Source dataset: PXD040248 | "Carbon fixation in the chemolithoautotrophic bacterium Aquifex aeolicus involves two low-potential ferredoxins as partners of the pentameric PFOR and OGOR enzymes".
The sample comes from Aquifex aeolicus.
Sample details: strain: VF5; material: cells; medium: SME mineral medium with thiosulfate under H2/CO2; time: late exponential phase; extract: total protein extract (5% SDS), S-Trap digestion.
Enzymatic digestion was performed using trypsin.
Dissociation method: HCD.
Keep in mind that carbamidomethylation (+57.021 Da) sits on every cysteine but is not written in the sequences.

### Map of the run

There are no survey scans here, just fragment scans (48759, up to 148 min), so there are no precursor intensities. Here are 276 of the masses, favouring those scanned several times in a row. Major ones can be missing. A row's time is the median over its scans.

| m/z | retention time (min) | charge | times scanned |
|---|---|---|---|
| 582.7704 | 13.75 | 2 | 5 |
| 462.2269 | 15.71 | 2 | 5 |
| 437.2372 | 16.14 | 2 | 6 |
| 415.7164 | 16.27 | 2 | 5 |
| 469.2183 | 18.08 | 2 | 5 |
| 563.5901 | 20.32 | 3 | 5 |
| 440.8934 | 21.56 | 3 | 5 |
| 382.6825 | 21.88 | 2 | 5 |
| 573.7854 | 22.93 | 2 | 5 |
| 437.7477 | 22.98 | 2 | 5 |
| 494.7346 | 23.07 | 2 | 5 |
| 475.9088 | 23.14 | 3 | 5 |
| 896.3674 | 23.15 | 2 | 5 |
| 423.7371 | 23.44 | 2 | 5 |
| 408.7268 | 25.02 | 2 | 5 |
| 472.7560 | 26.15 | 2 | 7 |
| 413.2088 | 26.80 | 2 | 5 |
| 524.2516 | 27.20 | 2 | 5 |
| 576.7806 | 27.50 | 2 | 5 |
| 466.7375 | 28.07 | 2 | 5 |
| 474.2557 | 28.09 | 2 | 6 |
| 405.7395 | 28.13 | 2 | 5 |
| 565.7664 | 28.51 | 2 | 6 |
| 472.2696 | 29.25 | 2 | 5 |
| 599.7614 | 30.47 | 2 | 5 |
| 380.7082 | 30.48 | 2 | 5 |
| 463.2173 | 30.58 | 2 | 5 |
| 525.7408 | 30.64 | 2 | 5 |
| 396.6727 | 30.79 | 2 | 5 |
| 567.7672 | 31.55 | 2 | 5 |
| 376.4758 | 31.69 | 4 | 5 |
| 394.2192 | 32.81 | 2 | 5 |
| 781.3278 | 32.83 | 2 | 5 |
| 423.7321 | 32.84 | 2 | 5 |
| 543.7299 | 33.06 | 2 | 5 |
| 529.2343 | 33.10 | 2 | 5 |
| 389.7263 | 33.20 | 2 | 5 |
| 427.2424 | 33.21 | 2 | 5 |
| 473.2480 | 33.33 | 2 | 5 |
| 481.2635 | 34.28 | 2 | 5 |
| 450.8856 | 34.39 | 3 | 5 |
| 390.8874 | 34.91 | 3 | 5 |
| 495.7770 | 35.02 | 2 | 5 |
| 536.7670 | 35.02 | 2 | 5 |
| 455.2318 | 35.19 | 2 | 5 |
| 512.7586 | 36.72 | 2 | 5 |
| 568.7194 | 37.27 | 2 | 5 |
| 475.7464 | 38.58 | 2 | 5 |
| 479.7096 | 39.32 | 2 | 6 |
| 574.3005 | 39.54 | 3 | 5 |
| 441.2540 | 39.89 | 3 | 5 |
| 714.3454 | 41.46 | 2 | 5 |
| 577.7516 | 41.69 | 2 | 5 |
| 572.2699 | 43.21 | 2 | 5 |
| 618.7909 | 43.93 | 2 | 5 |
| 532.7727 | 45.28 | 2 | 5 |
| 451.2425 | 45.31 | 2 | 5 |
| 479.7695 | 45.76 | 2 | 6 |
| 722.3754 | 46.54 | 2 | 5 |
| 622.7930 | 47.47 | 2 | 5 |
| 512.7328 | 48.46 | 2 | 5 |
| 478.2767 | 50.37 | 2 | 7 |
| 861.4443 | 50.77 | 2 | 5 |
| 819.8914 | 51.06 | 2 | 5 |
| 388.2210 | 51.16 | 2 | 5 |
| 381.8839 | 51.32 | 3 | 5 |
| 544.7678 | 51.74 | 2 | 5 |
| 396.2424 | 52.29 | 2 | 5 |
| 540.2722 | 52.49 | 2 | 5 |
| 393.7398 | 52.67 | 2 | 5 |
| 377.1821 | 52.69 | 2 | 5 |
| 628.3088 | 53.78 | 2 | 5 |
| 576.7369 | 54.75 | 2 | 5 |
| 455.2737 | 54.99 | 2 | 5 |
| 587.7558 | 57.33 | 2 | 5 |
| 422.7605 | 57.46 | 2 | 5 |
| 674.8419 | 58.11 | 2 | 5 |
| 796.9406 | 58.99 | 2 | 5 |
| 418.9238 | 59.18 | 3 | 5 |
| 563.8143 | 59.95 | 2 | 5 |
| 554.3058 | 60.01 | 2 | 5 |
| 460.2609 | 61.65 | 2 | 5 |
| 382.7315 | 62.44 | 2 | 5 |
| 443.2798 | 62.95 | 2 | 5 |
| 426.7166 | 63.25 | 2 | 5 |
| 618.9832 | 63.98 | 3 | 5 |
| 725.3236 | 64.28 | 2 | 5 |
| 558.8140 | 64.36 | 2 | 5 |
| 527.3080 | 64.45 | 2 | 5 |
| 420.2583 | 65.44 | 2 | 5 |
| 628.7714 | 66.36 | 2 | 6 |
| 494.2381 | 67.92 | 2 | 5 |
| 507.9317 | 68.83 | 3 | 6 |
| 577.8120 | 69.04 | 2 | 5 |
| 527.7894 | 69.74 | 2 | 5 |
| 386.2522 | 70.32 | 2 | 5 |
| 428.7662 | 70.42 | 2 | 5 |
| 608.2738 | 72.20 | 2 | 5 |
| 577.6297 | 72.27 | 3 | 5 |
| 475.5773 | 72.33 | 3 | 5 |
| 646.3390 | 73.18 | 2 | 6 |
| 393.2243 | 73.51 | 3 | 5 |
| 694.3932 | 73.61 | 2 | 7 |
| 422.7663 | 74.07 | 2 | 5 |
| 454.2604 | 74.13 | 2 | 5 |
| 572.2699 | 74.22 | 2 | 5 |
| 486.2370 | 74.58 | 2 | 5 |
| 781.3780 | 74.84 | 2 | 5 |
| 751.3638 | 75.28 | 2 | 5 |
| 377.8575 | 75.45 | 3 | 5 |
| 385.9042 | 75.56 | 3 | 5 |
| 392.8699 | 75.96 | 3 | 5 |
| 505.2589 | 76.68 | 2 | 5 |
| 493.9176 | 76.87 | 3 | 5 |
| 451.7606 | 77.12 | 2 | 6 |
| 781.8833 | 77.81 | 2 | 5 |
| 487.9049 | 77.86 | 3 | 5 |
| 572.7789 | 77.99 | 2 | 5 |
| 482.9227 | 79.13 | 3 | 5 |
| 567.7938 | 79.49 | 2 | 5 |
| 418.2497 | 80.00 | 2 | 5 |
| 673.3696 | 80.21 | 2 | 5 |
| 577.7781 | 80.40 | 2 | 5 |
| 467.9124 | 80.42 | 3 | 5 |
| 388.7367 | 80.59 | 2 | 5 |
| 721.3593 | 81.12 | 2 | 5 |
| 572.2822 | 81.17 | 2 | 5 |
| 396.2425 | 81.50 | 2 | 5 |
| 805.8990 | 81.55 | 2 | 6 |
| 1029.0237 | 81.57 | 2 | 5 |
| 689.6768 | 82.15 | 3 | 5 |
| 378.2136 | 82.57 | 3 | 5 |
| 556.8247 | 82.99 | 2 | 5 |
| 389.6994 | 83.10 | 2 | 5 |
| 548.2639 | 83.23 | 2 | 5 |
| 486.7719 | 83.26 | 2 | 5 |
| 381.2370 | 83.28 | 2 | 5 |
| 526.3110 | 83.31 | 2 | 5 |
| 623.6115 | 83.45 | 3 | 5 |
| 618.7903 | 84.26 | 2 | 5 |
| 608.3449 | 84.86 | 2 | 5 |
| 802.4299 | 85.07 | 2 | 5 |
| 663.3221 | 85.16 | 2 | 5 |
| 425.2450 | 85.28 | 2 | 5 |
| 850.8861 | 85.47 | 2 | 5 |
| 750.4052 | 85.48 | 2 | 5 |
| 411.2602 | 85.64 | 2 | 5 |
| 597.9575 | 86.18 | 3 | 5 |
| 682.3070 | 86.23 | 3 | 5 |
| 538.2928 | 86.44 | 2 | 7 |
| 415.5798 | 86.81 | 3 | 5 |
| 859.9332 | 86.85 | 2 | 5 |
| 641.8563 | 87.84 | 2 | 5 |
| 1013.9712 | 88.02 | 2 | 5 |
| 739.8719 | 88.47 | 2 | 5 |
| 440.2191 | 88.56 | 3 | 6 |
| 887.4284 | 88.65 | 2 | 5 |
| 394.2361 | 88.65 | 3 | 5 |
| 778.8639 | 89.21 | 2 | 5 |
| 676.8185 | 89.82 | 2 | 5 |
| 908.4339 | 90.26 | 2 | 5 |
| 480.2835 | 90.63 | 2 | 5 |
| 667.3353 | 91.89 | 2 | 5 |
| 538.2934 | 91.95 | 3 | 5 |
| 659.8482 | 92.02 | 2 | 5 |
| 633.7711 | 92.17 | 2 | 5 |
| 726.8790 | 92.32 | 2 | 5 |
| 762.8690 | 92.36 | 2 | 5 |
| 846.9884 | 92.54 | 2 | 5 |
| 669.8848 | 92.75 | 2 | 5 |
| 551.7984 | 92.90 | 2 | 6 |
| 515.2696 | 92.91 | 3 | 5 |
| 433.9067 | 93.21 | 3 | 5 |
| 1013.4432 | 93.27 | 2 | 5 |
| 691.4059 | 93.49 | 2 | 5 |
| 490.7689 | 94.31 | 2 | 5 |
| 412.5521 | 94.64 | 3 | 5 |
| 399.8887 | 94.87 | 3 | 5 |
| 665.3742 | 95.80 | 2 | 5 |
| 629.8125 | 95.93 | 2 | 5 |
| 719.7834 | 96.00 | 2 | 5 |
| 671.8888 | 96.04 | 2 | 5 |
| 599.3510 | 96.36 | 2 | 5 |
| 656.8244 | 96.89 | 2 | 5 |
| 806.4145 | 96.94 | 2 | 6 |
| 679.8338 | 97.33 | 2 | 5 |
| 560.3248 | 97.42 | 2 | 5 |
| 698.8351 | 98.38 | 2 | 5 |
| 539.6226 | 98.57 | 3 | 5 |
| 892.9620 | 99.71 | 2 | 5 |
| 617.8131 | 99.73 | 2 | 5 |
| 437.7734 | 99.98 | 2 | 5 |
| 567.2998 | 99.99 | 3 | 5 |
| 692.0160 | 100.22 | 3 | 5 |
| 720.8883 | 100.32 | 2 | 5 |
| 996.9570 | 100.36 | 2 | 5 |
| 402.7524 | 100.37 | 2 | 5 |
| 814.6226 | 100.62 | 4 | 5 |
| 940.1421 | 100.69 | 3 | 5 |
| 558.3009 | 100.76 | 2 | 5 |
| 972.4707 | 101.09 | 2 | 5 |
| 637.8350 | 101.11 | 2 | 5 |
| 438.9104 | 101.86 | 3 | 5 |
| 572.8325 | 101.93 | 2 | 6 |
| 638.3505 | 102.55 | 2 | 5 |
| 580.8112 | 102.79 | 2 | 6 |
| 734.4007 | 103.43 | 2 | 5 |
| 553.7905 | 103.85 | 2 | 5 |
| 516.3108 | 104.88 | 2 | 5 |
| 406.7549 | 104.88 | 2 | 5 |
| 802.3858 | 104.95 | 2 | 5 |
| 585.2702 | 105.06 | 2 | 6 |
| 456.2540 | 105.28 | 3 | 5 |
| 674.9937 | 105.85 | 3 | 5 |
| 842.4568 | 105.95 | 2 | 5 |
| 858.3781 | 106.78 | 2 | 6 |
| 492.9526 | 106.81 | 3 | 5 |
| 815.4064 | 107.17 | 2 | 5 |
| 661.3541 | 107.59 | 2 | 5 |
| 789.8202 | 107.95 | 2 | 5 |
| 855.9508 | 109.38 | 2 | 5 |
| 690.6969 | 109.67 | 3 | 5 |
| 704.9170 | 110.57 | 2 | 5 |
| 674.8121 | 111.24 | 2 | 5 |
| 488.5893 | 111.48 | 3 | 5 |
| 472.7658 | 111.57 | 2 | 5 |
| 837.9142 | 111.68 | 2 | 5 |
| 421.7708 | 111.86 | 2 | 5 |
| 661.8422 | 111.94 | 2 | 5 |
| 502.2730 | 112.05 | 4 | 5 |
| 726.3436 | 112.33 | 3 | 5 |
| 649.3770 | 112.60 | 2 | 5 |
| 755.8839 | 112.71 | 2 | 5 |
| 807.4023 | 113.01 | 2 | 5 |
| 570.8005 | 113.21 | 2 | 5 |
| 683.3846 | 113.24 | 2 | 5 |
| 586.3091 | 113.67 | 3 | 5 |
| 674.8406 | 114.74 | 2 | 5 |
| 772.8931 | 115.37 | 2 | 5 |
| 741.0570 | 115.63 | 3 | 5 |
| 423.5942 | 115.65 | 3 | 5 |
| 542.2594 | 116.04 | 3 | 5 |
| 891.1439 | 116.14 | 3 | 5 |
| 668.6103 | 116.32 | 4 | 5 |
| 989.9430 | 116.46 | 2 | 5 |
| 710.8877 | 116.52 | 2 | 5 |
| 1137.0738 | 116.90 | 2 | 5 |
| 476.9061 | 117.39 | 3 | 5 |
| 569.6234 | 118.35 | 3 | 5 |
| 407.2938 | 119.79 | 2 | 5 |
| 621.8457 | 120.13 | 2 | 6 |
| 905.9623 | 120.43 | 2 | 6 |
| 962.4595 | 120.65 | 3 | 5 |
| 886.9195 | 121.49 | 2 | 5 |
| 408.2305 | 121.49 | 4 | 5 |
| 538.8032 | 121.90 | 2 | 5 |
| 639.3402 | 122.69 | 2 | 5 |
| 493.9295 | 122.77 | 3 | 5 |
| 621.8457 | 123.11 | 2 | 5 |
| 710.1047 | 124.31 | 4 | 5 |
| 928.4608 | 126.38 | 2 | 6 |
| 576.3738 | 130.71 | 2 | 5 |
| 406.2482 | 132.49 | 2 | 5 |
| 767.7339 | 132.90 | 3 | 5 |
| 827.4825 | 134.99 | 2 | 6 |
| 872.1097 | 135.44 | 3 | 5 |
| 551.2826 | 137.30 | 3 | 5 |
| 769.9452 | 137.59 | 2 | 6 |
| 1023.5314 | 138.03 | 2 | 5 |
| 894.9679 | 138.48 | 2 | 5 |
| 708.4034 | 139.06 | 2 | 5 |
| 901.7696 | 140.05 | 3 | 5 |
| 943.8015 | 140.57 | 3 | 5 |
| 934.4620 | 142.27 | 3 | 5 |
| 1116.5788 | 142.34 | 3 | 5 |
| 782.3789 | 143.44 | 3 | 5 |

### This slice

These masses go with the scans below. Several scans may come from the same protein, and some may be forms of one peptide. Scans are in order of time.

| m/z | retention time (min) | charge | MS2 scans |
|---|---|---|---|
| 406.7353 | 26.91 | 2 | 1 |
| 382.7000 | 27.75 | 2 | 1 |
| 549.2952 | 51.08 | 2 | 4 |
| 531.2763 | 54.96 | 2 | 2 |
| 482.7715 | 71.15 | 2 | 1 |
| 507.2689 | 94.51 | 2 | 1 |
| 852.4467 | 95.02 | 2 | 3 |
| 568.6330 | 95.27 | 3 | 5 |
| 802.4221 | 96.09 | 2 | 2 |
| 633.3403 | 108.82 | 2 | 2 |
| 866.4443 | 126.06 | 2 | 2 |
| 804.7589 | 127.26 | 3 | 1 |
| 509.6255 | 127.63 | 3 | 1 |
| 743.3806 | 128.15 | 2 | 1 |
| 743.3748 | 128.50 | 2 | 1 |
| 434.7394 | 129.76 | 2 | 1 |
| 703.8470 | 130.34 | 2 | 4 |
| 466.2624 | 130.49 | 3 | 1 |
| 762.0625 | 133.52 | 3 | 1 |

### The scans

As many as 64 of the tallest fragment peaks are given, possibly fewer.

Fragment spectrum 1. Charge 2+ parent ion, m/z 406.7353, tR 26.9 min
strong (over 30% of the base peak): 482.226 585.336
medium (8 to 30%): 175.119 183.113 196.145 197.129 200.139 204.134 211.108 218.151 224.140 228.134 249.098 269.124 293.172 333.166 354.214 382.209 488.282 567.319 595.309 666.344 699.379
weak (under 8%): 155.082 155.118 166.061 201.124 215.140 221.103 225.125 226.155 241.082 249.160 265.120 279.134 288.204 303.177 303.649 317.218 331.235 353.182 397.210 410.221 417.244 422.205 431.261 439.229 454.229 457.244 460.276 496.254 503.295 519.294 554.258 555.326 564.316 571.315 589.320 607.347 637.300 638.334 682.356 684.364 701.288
Peptide call: INPGNIGK (99%)
Protein: 4-hydroxy-3-methylbut-2-en-1-yl diphosphate synthase (flavodoxin) (ispG, O67496)
Ion assignments:
  585.336 y6
  293.172 y6²⁺
  228.134 b2
  354.214 a4
  269.124 int(NPG)
  211.108 b2-NH3
  200.139 a2
  204.134 y2
  699.379 y7
  488.282 y5
  382.209 b4
  317.218 y3
  431.261 y4
  496.254 b5
  155.082 int(PG)
  439.229 int(PGNIG)
  682.356 y7-NH3

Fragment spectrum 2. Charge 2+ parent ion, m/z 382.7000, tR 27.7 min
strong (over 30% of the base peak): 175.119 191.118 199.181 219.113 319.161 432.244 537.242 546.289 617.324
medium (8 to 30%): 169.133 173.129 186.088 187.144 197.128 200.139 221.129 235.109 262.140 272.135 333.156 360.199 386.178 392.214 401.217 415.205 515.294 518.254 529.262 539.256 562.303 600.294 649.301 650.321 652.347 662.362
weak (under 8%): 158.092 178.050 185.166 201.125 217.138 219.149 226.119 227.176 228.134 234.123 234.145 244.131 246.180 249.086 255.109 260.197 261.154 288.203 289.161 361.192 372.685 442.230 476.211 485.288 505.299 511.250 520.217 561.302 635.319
Peptide call: FANIGDK (99%)
Protein: Uncharacterized protein aq_820 (aq_820, O67001)
Ion assignments:
  617.324 y6
  546.289 y5
  191.118 a2
  319.161 y3
  432.244 y4
  219.113 b2
  529.262 y5-NH3
  262.140 y2
  200.139 int(NI-CO)
  600.294 y6-NH3
  186.088 int(AN)
  333.156 b3
  158.092 int(AN-CO)
  244.131 y2-H2O
  228.134 int(NI)

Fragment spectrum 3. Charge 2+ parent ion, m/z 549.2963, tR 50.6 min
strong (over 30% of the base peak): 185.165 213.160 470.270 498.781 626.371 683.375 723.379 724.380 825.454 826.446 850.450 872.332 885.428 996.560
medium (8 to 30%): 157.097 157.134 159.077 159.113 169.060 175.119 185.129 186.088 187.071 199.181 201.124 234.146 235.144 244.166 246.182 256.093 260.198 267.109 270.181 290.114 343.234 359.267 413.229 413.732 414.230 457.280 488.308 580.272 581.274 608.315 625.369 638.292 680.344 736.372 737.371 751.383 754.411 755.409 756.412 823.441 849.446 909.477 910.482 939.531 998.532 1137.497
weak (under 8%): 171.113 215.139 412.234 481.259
Peptide call: VLSDPENPVK (99%)
Protein: Uncharacterized protein aq_820 (aq_820, O67001)
Ion assignments:
  185.165 a2
  683.375 y6
  885.428 y8
  213.160 b2
  343.234 y3
  246.182 y2
  457.280 y4
Likely co-fragmented peptide: VGLAEHELVK, charge 2, m/z 547.81; its peaks: b2 157.097, b3 270.181, y3 359.267, y4 488.308, y5 625.369, y6 754.411, y7 825.454, b8 849.446

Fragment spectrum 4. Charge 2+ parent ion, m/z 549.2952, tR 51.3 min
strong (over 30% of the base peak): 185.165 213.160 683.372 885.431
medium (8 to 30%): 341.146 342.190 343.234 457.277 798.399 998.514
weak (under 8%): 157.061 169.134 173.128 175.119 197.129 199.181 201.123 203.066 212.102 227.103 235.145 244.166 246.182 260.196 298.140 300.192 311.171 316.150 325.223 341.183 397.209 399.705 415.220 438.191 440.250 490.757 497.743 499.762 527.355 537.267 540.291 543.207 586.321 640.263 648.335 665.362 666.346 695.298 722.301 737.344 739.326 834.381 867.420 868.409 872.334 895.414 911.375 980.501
The same precursor as scan 3. Recurring here: that scan's b2, y2, y3, y4, y6 and y8.
Peptide call: VLSDPENPVK (99%)
Protein: Uncharacterized protein aq_820 (aq_820, O67001)
Ion assignments:
  885.431 y8
  683.372 y6
  185.165 a2
  213.160 b2
  343.234 y3
  457.277 y4
  998.514 y9
  798.399 y7
  341.146 int(PEN)
  342.190 y6²⁺
  666.346 y6-NH3
  440.250 y4-NH3
  300.192 b3
  537.267 int(PENPV)
  540.291 prec-H2O²⁺
  201.123 int(LS)
  227.103 int(PE)
  586.321 y5
  298.140 int(LSD-H2O)
  173.128 int(LS-CO)
  665.362 y6-H2O
  415.220 b4
  397.209 b4-H2O
  490.757 y9-H2O²⁺
  203.066 int(SD)
  868.409 y8-NH3
  867.420 y8-H2O
  325.223 y3-H2O
  197.129 int(PV)
  169.134 int(PV-CO)
  316.150 int(LSD)
  311.171 int(NPV)
  246.182 y2
  212.102 int(NP)
  499.762 y9²⁺
  399.705 y7²⁺
  737.344 b7-H2O
  980.501 y9-H2O

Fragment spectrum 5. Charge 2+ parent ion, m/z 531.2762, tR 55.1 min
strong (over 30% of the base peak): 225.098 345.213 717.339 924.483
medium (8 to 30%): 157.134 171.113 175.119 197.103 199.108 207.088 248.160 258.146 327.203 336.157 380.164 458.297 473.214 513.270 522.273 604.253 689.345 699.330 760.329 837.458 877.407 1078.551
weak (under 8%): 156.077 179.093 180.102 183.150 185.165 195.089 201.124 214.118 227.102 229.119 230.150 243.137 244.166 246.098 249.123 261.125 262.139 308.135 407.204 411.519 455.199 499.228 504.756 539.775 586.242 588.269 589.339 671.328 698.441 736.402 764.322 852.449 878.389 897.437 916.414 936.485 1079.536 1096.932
Peptide call: HSTFMLPTK (99%)
Protein: Uncharacterized protein aq_820 (aq_820, O67001)
Ion assignments:
  345.213 y3
  225.098 b2
  717.339 b6
  924.483 y8
  522.273 prec-H2O²⁺
  699.330 b6-H2O
  604.253 b5
  248.160 y2
  837.458 y7
  327.203 y3-H2O
  689.345 a6
  473.214 b4
  207.088 b2-H2O
  171.113 int(PT-CO)
  458.297 y4
  199.108 int(PT)
  197.103 a2
  336.157 int(STF)
  380.164 int(TFM)
  249.123 int(TF)
  586.242 b5-H2O
  589.339 y5
  230.150 y2-H2O
  736.402 y6
  897.437 b8-H2O
  455.199 b4-H2O
  308.135 b3-H2O

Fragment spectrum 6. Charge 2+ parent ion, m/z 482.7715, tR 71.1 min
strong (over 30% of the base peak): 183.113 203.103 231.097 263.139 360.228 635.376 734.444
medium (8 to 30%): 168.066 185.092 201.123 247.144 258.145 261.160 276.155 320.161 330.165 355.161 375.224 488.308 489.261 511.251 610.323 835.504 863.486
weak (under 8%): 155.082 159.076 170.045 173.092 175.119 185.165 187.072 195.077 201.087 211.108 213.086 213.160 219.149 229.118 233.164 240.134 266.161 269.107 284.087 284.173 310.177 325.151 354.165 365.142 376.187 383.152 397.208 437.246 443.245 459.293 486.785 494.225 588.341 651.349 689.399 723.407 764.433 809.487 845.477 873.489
Peptide call: TEVFLVEK (99%)
Protein: Uncharacterized protein aq_820 (aq_820, O67001)
Ion assignments:
  203.103 a2
  231.097 b2
  734.444 y6
  635.376 y5
  360.228 int(VFL)
  375.224 y3
  276.155 y2
  488.308 y4
  247.144 int(VF)
  258.145 y2-H2O
  863.486 y7
  201.123 int(EV-CO)
  261.160 int(FL)
  330.165 b3
  213.086 b2-H2O
  185.165 int(LV-CO)
  229.118 int(EV)
  233.164 int(FL-CO)
  219.149 int(VF-CO)
  459.293 int(VFLV)
  845.477 y7-H2O
  213.160 int(LV)
  376.187 int(EVF)
  211.108 int(EV-H2O)

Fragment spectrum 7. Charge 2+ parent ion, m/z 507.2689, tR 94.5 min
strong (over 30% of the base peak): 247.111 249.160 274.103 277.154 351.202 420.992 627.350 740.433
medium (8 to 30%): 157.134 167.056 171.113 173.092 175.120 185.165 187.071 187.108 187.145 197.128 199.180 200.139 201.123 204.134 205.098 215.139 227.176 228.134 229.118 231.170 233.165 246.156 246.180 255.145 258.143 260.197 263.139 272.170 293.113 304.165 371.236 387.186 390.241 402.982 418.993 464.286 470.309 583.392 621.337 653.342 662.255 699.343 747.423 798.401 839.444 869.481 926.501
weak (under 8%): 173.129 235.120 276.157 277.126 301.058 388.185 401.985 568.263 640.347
Peptide call: SGEIYLFGK (99%)
Protein: ABC transporter (abcT2, O66871)
Ion assignments:
  627.350 y5
  351.202 y3
  274.103 b3
  740.433 y6
  204.134 y2
  464.286 y4
  869.481 y7
  187.108 y2-NH3
  387.186 b4
  926.501 y8
  390.241 int(IYL)

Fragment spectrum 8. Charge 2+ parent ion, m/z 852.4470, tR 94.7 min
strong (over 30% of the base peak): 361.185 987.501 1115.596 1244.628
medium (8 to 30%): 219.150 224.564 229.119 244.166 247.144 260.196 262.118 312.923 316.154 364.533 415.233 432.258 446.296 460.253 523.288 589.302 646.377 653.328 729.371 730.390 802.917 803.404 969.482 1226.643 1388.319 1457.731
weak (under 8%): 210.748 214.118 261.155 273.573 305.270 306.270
Peptide call: VFNVEKPEDAESVLK (99%)
Protein: Malonyl CoA-acyl carrier protein transacylase (fabD, O67041)
Ion assignments:
  987.501 y9
  361.185 b3
  1244.628 y11
  1115.596 y10
  247.144 b2
  260.196 y2
  589.302 b5
  219.150 a2
  729.371 y13²⁺
  1226.643 y11-H2O
  802.917 y14²⁺
  432.258 a4
  460.253 b4
  446.296 y4
  969.482 y9-H2O
  646.377 y6
  1457.731 y13
  262.118 int(FN)
  229.119 int(VE)
  214.118 int(NV)

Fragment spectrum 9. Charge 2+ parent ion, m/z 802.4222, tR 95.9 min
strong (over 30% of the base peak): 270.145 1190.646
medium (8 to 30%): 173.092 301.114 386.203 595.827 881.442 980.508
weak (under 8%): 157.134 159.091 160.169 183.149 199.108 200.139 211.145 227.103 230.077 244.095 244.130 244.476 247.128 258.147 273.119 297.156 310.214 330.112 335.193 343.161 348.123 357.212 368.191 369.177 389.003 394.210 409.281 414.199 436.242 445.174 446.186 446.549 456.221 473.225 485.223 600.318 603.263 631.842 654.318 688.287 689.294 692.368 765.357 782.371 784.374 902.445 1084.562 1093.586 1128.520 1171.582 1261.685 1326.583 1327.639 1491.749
Peptide call: IGGDAPIVVQSMTSTK (99%)
Protein: 4-hydroxy-3-methylbut-2-en-1-yl diphosphate synthase (flavodoxin) (ispG, O67496)
Ion assignments:
  1190.646 y11
  881.442 y8
  980.508 y9
  301.114 int(GGDA)
  595.827 y11²⁺
  386.203 a5
  343.161 b4
  782.371 y7
  1093.586 y10
  654.318 y6
  230.077 int(GGD)
  1261.685 y12
  414.199 b5
  310.214 int(PIV)
  436.242 y4
  200.139 a3
  335.193 y3
  409.281 int(PIVV)
  244.095 int(GDA)

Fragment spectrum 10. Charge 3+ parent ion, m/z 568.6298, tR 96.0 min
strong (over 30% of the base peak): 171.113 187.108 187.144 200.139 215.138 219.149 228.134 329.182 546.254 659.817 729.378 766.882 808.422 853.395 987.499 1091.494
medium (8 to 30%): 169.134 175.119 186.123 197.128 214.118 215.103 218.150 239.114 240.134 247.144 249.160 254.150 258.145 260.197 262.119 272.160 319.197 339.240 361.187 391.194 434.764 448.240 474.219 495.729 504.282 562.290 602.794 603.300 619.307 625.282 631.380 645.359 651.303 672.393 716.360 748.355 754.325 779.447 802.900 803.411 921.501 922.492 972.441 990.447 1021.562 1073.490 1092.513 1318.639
Same neutral mass as scan 8, in a different charge state. Recurring here: that scan's b2, b3, y2, y9 and y13²⁺.
Peptide call: VFNVEKPEDAESVLK (90%)
Protein: Malonyl CoA-acyl carrier protein transacylase (fabD, O67041)
Ion assignments:
  987.499 y9
  219.149 a2
  729.378 y13²⁺
  215.138 y4-NH3²⁺
  247.144 b2
  260.197 y2
  361.187 b3

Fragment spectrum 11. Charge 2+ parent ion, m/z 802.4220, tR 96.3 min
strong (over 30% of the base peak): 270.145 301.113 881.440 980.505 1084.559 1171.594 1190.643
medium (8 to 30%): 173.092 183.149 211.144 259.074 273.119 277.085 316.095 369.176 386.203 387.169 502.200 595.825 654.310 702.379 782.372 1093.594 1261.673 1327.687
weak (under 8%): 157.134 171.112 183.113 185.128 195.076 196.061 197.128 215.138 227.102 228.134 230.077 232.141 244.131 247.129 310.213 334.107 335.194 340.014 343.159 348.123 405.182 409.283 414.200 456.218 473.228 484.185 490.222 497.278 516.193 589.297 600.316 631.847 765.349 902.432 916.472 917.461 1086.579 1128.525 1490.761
Same precursor as scan 9 and at about the same time. Recurring here: that scan's y6, y7, y8, y9, y10, y11, y11²⁺ and y12.
Peptide call: IGGDAPIVVQSMTSTK (99%)
Protein: 4-hydroxy-3-methylbut-2-en-1-yl diphosphate synthase (flavodoxin) (ispG, O67496)
Ion assignments:
  1190.643 y11
  301.113 int(GGDA)
  980.505 y9
  881.440 y8
  782.372 y7
  386.203 a5
  595.825 y11²⁺
  1093.594 y10
  654.310 y6
  1261.673 y12
  343.159 b4
  230.077 int(GGD)
  414.200 b5
  310.213 int(PIV)
  765.349 y7-NH3
  1490.761 y15
  335.194 y3
  171.112 b2
  409.283 int(PIVV)
  228.134 b3
Likely co-fragmented peptide: EM[Oxidation]GVSPADVIVEEGR, charge 2, m/z 802.39; its peaks: y2 232.141, b2 277.085, b3 334.107, y4 490.222, y5 589.297, y6 702.379, y8 916.472, y10 1084.559, y11 1171.594, y13 1327.687

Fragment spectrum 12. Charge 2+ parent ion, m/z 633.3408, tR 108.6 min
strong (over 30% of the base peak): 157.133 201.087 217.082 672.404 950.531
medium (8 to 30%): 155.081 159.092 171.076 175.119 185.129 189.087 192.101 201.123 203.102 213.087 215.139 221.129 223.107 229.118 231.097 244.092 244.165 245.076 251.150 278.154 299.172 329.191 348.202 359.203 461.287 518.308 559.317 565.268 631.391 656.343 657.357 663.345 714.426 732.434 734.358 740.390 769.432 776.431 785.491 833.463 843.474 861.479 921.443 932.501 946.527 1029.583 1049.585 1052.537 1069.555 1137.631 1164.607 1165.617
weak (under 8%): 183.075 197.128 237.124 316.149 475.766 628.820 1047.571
Peptide call: TDVPLHIGITEA (99%)
Protein: 4-hydroxy-3-methylbut-2-en-1-yl diphosphate synthase (flavodoxin) (ispG, O67496)
Ion assignments:
  217.082 b2
  950.531 y9
  201.087 y2-H2O
  631.391 int(PLHIGI)
  189.087 a2
  348.202 int(PLH)
  461.287 int(PLHI)
  946.527 b9
  833.463 b8
  518.308 int(PLHIG)
  776.431 b7
  1049.585 y10
  1029.583 b10-H2O
  740.390 y7
  663.345 b6
  1164.607 y11
  475.766 y9²⁺
  316.149 b3
  1047.571 b10

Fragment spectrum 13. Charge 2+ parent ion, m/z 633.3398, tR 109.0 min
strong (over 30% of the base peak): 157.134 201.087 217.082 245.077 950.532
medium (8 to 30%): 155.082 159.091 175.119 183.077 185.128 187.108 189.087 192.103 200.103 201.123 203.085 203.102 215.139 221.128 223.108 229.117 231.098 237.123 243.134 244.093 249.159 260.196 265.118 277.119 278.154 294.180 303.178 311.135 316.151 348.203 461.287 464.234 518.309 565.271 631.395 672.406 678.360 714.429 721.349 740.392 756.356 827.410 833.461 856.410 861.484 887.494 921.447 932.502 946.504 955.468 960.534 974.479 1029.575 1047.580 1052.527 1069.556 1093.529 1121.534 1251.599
Same precursor as scan 12 and at about the same time. Shared peaks include that scan's b2, b3, b8, b10, y7 and y9.
Peptide call: TDVPLHIGITEA (80%) or something else (20%)
Protein: 4-hydroxy-3-methylbut-2-en-1-yl diphosphate synthase (flavodoxin) (ispG, O67496), if the peptide is right
Ion assignments:
  217.082 b2
  950.532 y9
  201.087 y2-H2O
  461.287 int(PLHI)
  189.087 a2
  631.395 int(PLHIGI)
  833.461 b8
  740.392 y7
  316.151 b3
  518.309 int(PLHIG)
  1029.575 b10-H2O
  348.203 int(PLH)
  1047.580 b10

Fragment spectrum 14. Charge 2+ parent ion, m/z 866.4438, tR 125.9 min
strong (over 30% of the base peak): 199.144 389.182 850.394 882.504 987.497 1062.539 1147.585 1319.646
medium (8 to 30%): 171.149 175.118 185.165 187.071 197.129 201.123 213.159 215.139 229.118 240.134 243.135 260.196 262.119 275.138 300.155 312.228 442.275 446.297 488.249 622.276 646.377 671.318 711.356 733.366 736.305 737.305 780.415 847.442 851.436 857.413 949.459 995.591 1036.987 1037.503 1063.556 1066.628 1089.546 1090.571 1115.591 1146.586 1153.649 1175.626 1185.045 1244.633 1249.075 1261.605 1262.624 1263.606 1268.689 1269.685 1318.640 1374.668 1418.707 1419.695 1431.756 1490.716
Compared with scan 8, the neutral mass is about 27.99 Da heavier. The peaks in common include that scan's y2, y4, y6, y9, y10 and y11. Moved by the same mass: that scan's b2 to 275.138, b3 to 389.182, b4 to 488.249.
Peptide call: [Formyl]-VFNVEKPEDAESVLK (90%)
Protein: Malonyl CoA-acyl carrier protein transacylase (fabD, O67041)
Ion assignments:
  987.497 y9
  389.182 b3
  488.249 b4
  275.138 b2
  1244.633 y11
  1115.591 y10
  260.196 y2
  646.377 y6
  446.297 y4

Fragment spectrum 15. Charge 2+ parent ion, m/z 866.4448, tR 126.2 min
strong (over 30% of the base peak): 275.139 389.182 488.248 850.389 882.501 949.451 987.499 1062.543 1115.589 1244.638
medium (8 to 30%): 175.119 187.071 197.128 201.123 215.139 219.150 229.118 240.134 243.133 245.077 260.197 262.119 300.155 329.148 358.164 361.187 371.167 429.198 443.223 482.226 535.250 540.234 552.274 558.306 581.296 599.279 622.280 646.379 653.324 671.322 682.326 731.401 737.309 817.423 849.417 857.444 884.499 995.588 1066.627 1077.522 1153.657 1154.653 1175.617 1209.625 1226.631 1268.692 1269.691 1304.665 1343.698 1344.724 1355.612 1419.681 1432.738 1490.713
Same precursor as scan 14 and at about the same time. Recurring here: scan 14's b2, b3, b4, y2, y6, y9, y10 and y11.
Peptide call: [Formyl]-VFNVEKPEDAESVLK (85%) or something else (15%)
Protein: Malonyl CoA-acyl carrier protein transacylase (fabD, O67041)
Ion assignments:
  987.499 y9
  389.182 b3
  488.248 b4
  275.139 b2
  1244.638 y11
  1115.589 y10
  535.250 b9-NH3²⁺
  260.197 y2
  857.444 prec-H2O²⁺
  646.379 y6
  1226.631 y11-H2O
  1355.612 b12-H2O
  599.279 b5-H2O
  1343.698 y12
  558.306 y10²⁺
  361.187 a3
  371.167 b3-H2O

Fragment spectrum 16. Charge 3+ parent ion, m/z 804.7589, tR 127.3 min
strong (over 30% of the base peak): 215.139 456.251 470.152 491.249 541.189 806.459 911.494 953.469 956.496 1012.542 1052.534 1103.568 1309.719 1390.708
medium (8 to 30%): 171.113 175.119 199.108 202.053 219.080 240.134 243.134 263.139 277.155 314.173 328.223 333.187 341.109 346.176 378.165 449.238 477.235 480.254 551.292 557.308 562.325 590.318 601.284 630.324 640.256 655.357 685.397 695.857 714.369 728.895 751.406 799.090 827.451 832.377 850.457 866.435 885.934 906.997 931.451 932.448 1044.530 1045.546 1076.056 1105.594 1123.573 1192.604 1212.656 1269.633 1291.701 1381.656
Peptide call: KEDEVLLEFPSLTPEKPLGDR (99%)
Protein: Uncharacterized protein aq_820 (aq_820, O67001)
Ion assignments:
  911.494 y8
  1103.568 b9
  956.496 b8
  1012.542 y9
  1309.719 y12
  456.251 y8²⁺
  655.357 y12²⁺
  557.308 y5
  175.119 y1
  714.369 b6
  827.451 b7
  728.895 y13²⁺
  1212.656 y11
  685.397 y6
  601.284 b5
  799.090 prec-NH3³⁺
  1291.701 y12-H2O
  240.134 b2-H2O
  1269.633 b11-H2O

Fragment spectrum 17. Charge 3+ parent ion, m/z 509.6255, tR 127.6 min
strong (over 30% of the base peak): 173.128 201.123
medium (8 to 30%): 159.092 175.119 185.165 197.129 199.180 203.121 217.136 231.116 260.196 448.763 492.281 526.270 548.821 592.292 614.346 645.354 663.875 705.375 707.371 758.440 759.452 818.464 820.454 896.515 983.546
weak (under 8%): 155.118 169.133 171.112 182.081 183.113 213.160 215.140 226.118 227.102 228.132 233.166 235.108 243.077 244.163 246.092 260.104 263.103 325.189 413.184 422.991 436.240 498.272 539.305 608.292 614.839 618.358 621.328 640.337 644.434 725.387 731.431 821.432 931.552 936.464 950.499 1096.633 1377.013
Peptide call: SIVMISHDIGTLLK (99%)
Protein: ABC transporter (abcT2, O66871)
Ion assignments:
  173.128 a2
  201.123 b2
  983.546 y9
  231.116 int(VM)
  759.452 y7
  548.821 y10²⁺
  492.281 y9²⁺
  663.875 y12²⁺
  203.121 int(VM-CO)
  448.763 y8²⁺
  185.165 int(IV-CO)
  614.346 y11²⁺
  260.196 y2
  197.129 int(TL-H2O)
  896.515 y8
  644.434 y6
  1096.633 y10
  215.140 int(TL)
  213.160 int(IV)
  171.112 int(IG)
  183.113 b2-H2O

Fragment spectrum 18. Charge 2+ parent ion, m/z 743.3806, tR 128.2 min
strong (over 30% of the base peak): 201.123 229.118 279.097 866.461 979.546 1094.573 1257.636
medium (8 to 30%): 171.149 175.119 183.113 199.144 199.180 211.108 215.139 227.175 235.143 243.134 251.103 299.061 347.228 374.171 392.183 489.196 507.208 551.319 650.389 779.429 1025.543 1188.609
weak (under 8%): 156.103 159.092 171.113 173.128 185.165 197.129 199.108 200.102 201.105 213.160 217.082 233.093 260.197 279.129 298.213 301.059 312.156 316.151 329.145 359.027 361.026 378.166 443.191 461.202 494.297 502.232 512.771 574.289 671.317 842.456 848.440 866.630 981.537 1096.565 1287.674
Peptide call: EVYDISEVGFSIK (99%)
Protein: Uncharacterized protein aq_820 (aq_820, O67001)
Ion assignments:
  866.461 y8
  201.123 a2
  279.097 int(YD)
  229.118 b2
  1257.636 y11
  1094.573 y10
  979.546 y9
  551.319 y5
  650.389 y6
  489.196 b4-H2O
  347.228 y3
  779.429 y7
  507.208 b4
  374.171 b3-H2O
  211.108 b2-H2O
  392.183 b3
  251.103 int(YD-CO)
  494.297 y4
  260.197 y2
  316.151 int(DIS)
  378.166 int(VYD)
  217.082 int(SE)

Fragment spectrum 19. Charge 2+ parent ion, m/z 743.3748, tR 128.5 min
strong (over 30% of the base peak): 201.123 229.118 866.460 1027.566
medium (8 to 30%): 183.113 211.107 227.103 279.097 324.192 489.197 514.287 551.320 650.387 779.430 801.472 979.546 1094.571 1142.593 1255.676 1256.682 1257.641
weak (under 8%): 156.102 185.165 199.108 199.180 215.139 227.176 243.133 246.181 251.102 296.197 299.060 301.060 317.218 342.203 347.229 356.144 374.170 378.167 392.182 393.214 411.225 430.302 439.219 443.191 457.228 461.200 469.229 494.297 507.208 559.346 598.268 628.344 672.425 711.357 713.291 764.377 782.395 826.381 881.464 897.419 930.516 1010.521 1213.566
The same precursor as scan 18 and at about the same time. The peaks in common include that scan's y4, y5, y6, y7, y8, y9, y10 and y11.
Peptide call: EVYDISEVGFSIK (99%)
Protein: Uncharacterized protein aq_820 (aq_820, O67001)
Ion assignments:
  201.123 a2
  229.118 b2
  866.460 y8
  1257.641 y11
  279.097 int(YD)
  1094.571 y10
  979.546 y9
  211.107 b2-H2O
  551.320 y5
  489.197 b4-H2O
  650.387 y6
  779.430 y7
  347.229 y3
  507.208 b4
  374.170 b3-H2O
  494.297 y4
  251.102 int(YD-CO)
  392.182 b3
  378.167 int(VYD)
Likely co-fragmented peptide: EVLDPEELELAVK, charge 2, m/z 742.40; its peaks: y2 246.181, y3 317.218, b3 342.203, y4 430.302, b4 457.228, y5 559.346, y6 672.425, y7 801.472, y8 930.516, y9 1027.566, y10 1142.593, y11 1255.676

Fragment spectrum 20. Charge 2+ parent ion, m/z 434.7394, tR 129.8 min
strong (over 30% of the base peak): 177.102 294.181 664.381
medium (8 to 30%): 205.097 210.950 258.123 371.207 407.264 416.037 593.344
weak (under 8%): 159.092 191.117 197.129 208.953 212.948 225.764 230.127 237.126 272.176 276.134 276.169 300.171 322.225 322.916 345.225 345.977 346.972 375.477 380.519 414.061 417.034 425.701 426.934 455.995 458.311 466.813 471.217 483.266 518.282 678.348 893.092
Peptide call: GFAWLFK (98%)
Protein: 4-hydroxy-3-methylbut-2-en-1-yl diphosphate synthase (flavodoxin) (ispG, O67496)
Ion assignments:
  177.102 a2
  664.381 y5
  294.181 y2
  258.123 b3-H2O
  205.097 b2
  593.344 y4
  407.264 y3
  371.207 int(AWL)
  159.092 imm. W
  276.134 b3
  276.169 y2-H2O
  300.171 int(WL)
  272.176 int(WL-CO)

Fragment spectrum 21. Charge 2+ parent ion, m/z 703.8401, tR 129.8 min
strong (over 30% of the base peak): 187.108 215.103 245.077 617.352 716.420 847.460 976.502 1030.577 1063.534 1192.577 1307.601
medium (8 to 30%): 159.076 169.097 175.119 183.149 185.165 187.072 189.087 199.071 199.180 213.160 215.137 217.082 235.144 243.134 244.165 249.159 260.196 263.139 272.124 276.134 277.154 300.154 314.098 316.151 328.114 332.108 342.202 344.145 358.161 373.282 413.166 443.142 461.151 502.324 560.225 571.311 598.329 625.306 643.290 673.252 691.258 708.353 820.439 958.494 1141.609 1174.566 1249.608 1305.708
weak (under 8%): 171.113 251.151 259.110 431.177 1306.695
Peptide call: VDESEMVDELLK (99%)
Protein: 4-hydroxy-3-methylbut-2-en-1-yl diphosphate synthase (flavodoxin) (ispG, O67496)
Ion assignments:
  215.103 b2
  847.460 y7
  1063.534 y9
  187.108 a2
  617.352 y5
  1307.601 y11
  716.420 y6
  976.502 y8
  1192.577 y10
  245.077 int(DE)
  217.082 int(ES)
  344.145 b3
  243.134 int(EL)
  260.196 y2
  502.324 y4
  199.071 int(ES-H2O)
  373.282 y3
  332.108 int(DES)
  1174.566 y10-H2O
  314.098 int(DES-H2O)
  691.258 b6
  413.166 b4-H2O
  358.161 int(DEL)
  958.494 y8-H2O
  189.087 int(ES-CO)
  461.151 int(DESE)
  673.252 b6-H2O
  560.225 b5
  316.151 a3
  431.177 b4
Likely co-fragmented peptide: GEIYVLEFQPLSETDIKK, charge 3, m/z 703.71; its peaks: b2 187.072, b3 300.154, y7 820.439, y9 1030.577, y11 1305.708

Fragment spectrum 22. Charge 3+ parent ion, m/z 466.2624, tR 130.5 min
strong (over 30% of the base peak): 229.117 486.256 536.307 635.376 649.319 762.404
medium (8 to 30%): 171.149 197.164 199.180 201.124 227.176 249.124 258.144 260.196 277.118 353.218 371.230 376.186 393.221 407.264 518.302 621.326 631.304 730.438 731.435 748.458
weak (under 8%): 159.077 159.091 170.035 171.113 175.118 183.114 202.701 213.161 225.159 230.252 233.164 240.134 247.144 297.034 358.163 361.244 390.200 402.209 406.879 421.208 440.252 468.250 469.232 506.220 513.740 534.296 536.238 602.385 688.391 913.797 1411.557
Peptide call: KEIDYLVEFLK (99%)
Protein: ABC transporter (abcT2, O66871)
Ion assignments:
  635.376 y5
  649.319 b5
  536.307 y4
  486.256 b4
  762.404 b6
  229.117 int(ID)
  260.196 y2
  376.186 int(VEF)
  407.264 y3
  731.435 y6-NH3
  201.124 int(ID-CO)
  518.302 y4-H2O
  371.230 b3
  748.458 y6
  353.218 b3-H2O
  621.326 a5
  277.118 int(EF)
  258.144 b2
  631.304 b5-H2O
  249.124 int(EF-CO)
  390.200 int(EFL)
  240.134 b2-H2O
  468.250 b4-H2O
  358.163 int(EID)
  213.161 int(LV)
  469.232 b4-NH3

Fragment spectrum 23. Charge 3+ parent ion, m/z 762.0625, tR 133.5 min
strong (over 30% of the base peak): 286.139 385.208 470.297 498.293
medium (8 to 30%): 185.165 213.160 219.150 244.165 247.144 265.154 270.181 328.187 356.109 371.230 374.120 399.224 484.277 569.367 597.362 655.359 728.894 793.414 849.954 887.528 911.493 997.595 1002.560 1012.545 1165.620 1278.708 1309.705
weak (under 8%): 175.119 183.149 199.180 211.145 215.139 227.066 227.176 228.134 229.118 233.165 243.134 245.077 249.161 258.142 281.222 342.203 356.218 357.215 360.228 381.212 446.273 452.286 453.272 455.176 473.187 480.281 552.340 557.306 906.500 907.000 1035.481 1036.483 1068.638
Compared with scan 16, this peptide measures about 128.09 Da lighter. Shared peaks include scan 16's y1, y5, y8, y9, y12, y12²⁺ and y13²⁺. Moved by the same mass: that scan's b5 to 473.187 (b4 here).
Peptide call: EDEVLLEFPSLTPEKPLGDR (99%)
Protein: Uncharacterized protein aq_820 (aq_820, O67001)
Ion assignments:
  655.359 y12²⁺
  911.493 y8
  1309.705 y12
  728.894 y13²⁺
  374.120 b3
  793.414 y14²⁺
  356.109 b3-H2O
  1012.545 y9
  849.954 y15²⁺
  907.000 y16²⁺ 13C
  175.119 y1
  227.066 b2-H2O
  455.176 b4-H2O
  245.077 b2
  906.500 y16²⁺
  557.306 y5
  473.187 b4
Likely co-fragmented peptide: VFLYDTNLILASR, charge 2, m/z 762.93; its peaks: b2 247.144, b3 360.228, y4 446.273, y8 887.528, y9 1002.560, y10 1165.620, y11 1278.708

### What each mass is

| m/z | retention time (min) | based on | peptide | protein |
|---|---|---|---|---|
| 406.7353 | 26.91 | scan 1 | INPGNIGK | ispG |
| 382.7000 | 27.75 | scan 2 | FANIGDK | aq_820 |
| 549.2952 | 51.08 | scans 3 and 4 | VLSDPENPVK | aq_820 |
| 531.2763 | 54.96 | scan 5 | HSTFMLPTK | aq_820 |
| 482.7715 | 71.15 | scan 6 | TEVFLVEK | aq_820 |
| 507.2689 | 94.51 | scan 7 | SGEIYLFGK | abcT2 |
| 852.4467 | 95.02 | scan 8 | VFNVEKPEDAESVLK | fabD |
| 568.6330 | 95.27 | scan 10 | VFNVEKPEDAESVLK | fabD |
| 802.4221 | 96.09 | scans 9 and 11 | IGGDAPIVVQSMTSTK | ispG |
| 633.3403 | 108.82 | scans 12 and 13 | TDVPLHIGITEA | ispG |
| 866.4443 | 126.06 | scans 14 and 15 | [Formyl]-VFNVEKPEDAESVLK | fabD |
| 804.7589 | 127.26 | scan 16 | KEDEVLLEFPSLTPEKPLGDR | aq_820 |
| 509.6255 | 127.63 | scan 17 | SIVMISHDIGTLLK | abcT2 |
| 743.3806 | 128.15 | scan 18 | EVYDISEVGFSIK | aq_820 |
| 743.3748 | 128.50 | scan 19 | EVYDISEVGFSIK | aq_820 |
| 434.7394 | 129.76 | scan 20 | GFAWLFK | ispG |
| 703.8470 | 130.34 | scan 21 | VDESEMVDELLK | ispG |
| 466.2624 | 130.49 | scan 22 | KEIDYLVEFLK | abcT2 |
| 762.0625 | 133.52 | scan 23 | EDEVLLEFPSLTPEKPLGDR | aq_820 |

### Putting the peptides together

- Scans 1, 9, 11, 12, 20 and 21: 5 peptides of 4-hydroxy-3-methylbut-2-en-1-yl diphosphate synthase (flavodoxin) (ispG, O67496). These scans cover residues 17-32, 102-109, 194-205, 320-326 and 334-345 of its 357 residues. Scan 13 may belong here too.
- Scans 2, 3, 4, 5, 6, 16, 18, 19 and 23: 7 peptides of Uncharacterized protein aq_820 (aq_820, O67001). These scans cover residues 5-12, 41-47, 52-60, 65-85, 90-99 and 108-120 of its 198 residues.
- Scans 7, 17 and 22: 3 peptides of ABC transporter (abcT2, O66871). These scans cover residues 58-66, 106-116 and 180-193 of its 232 residues.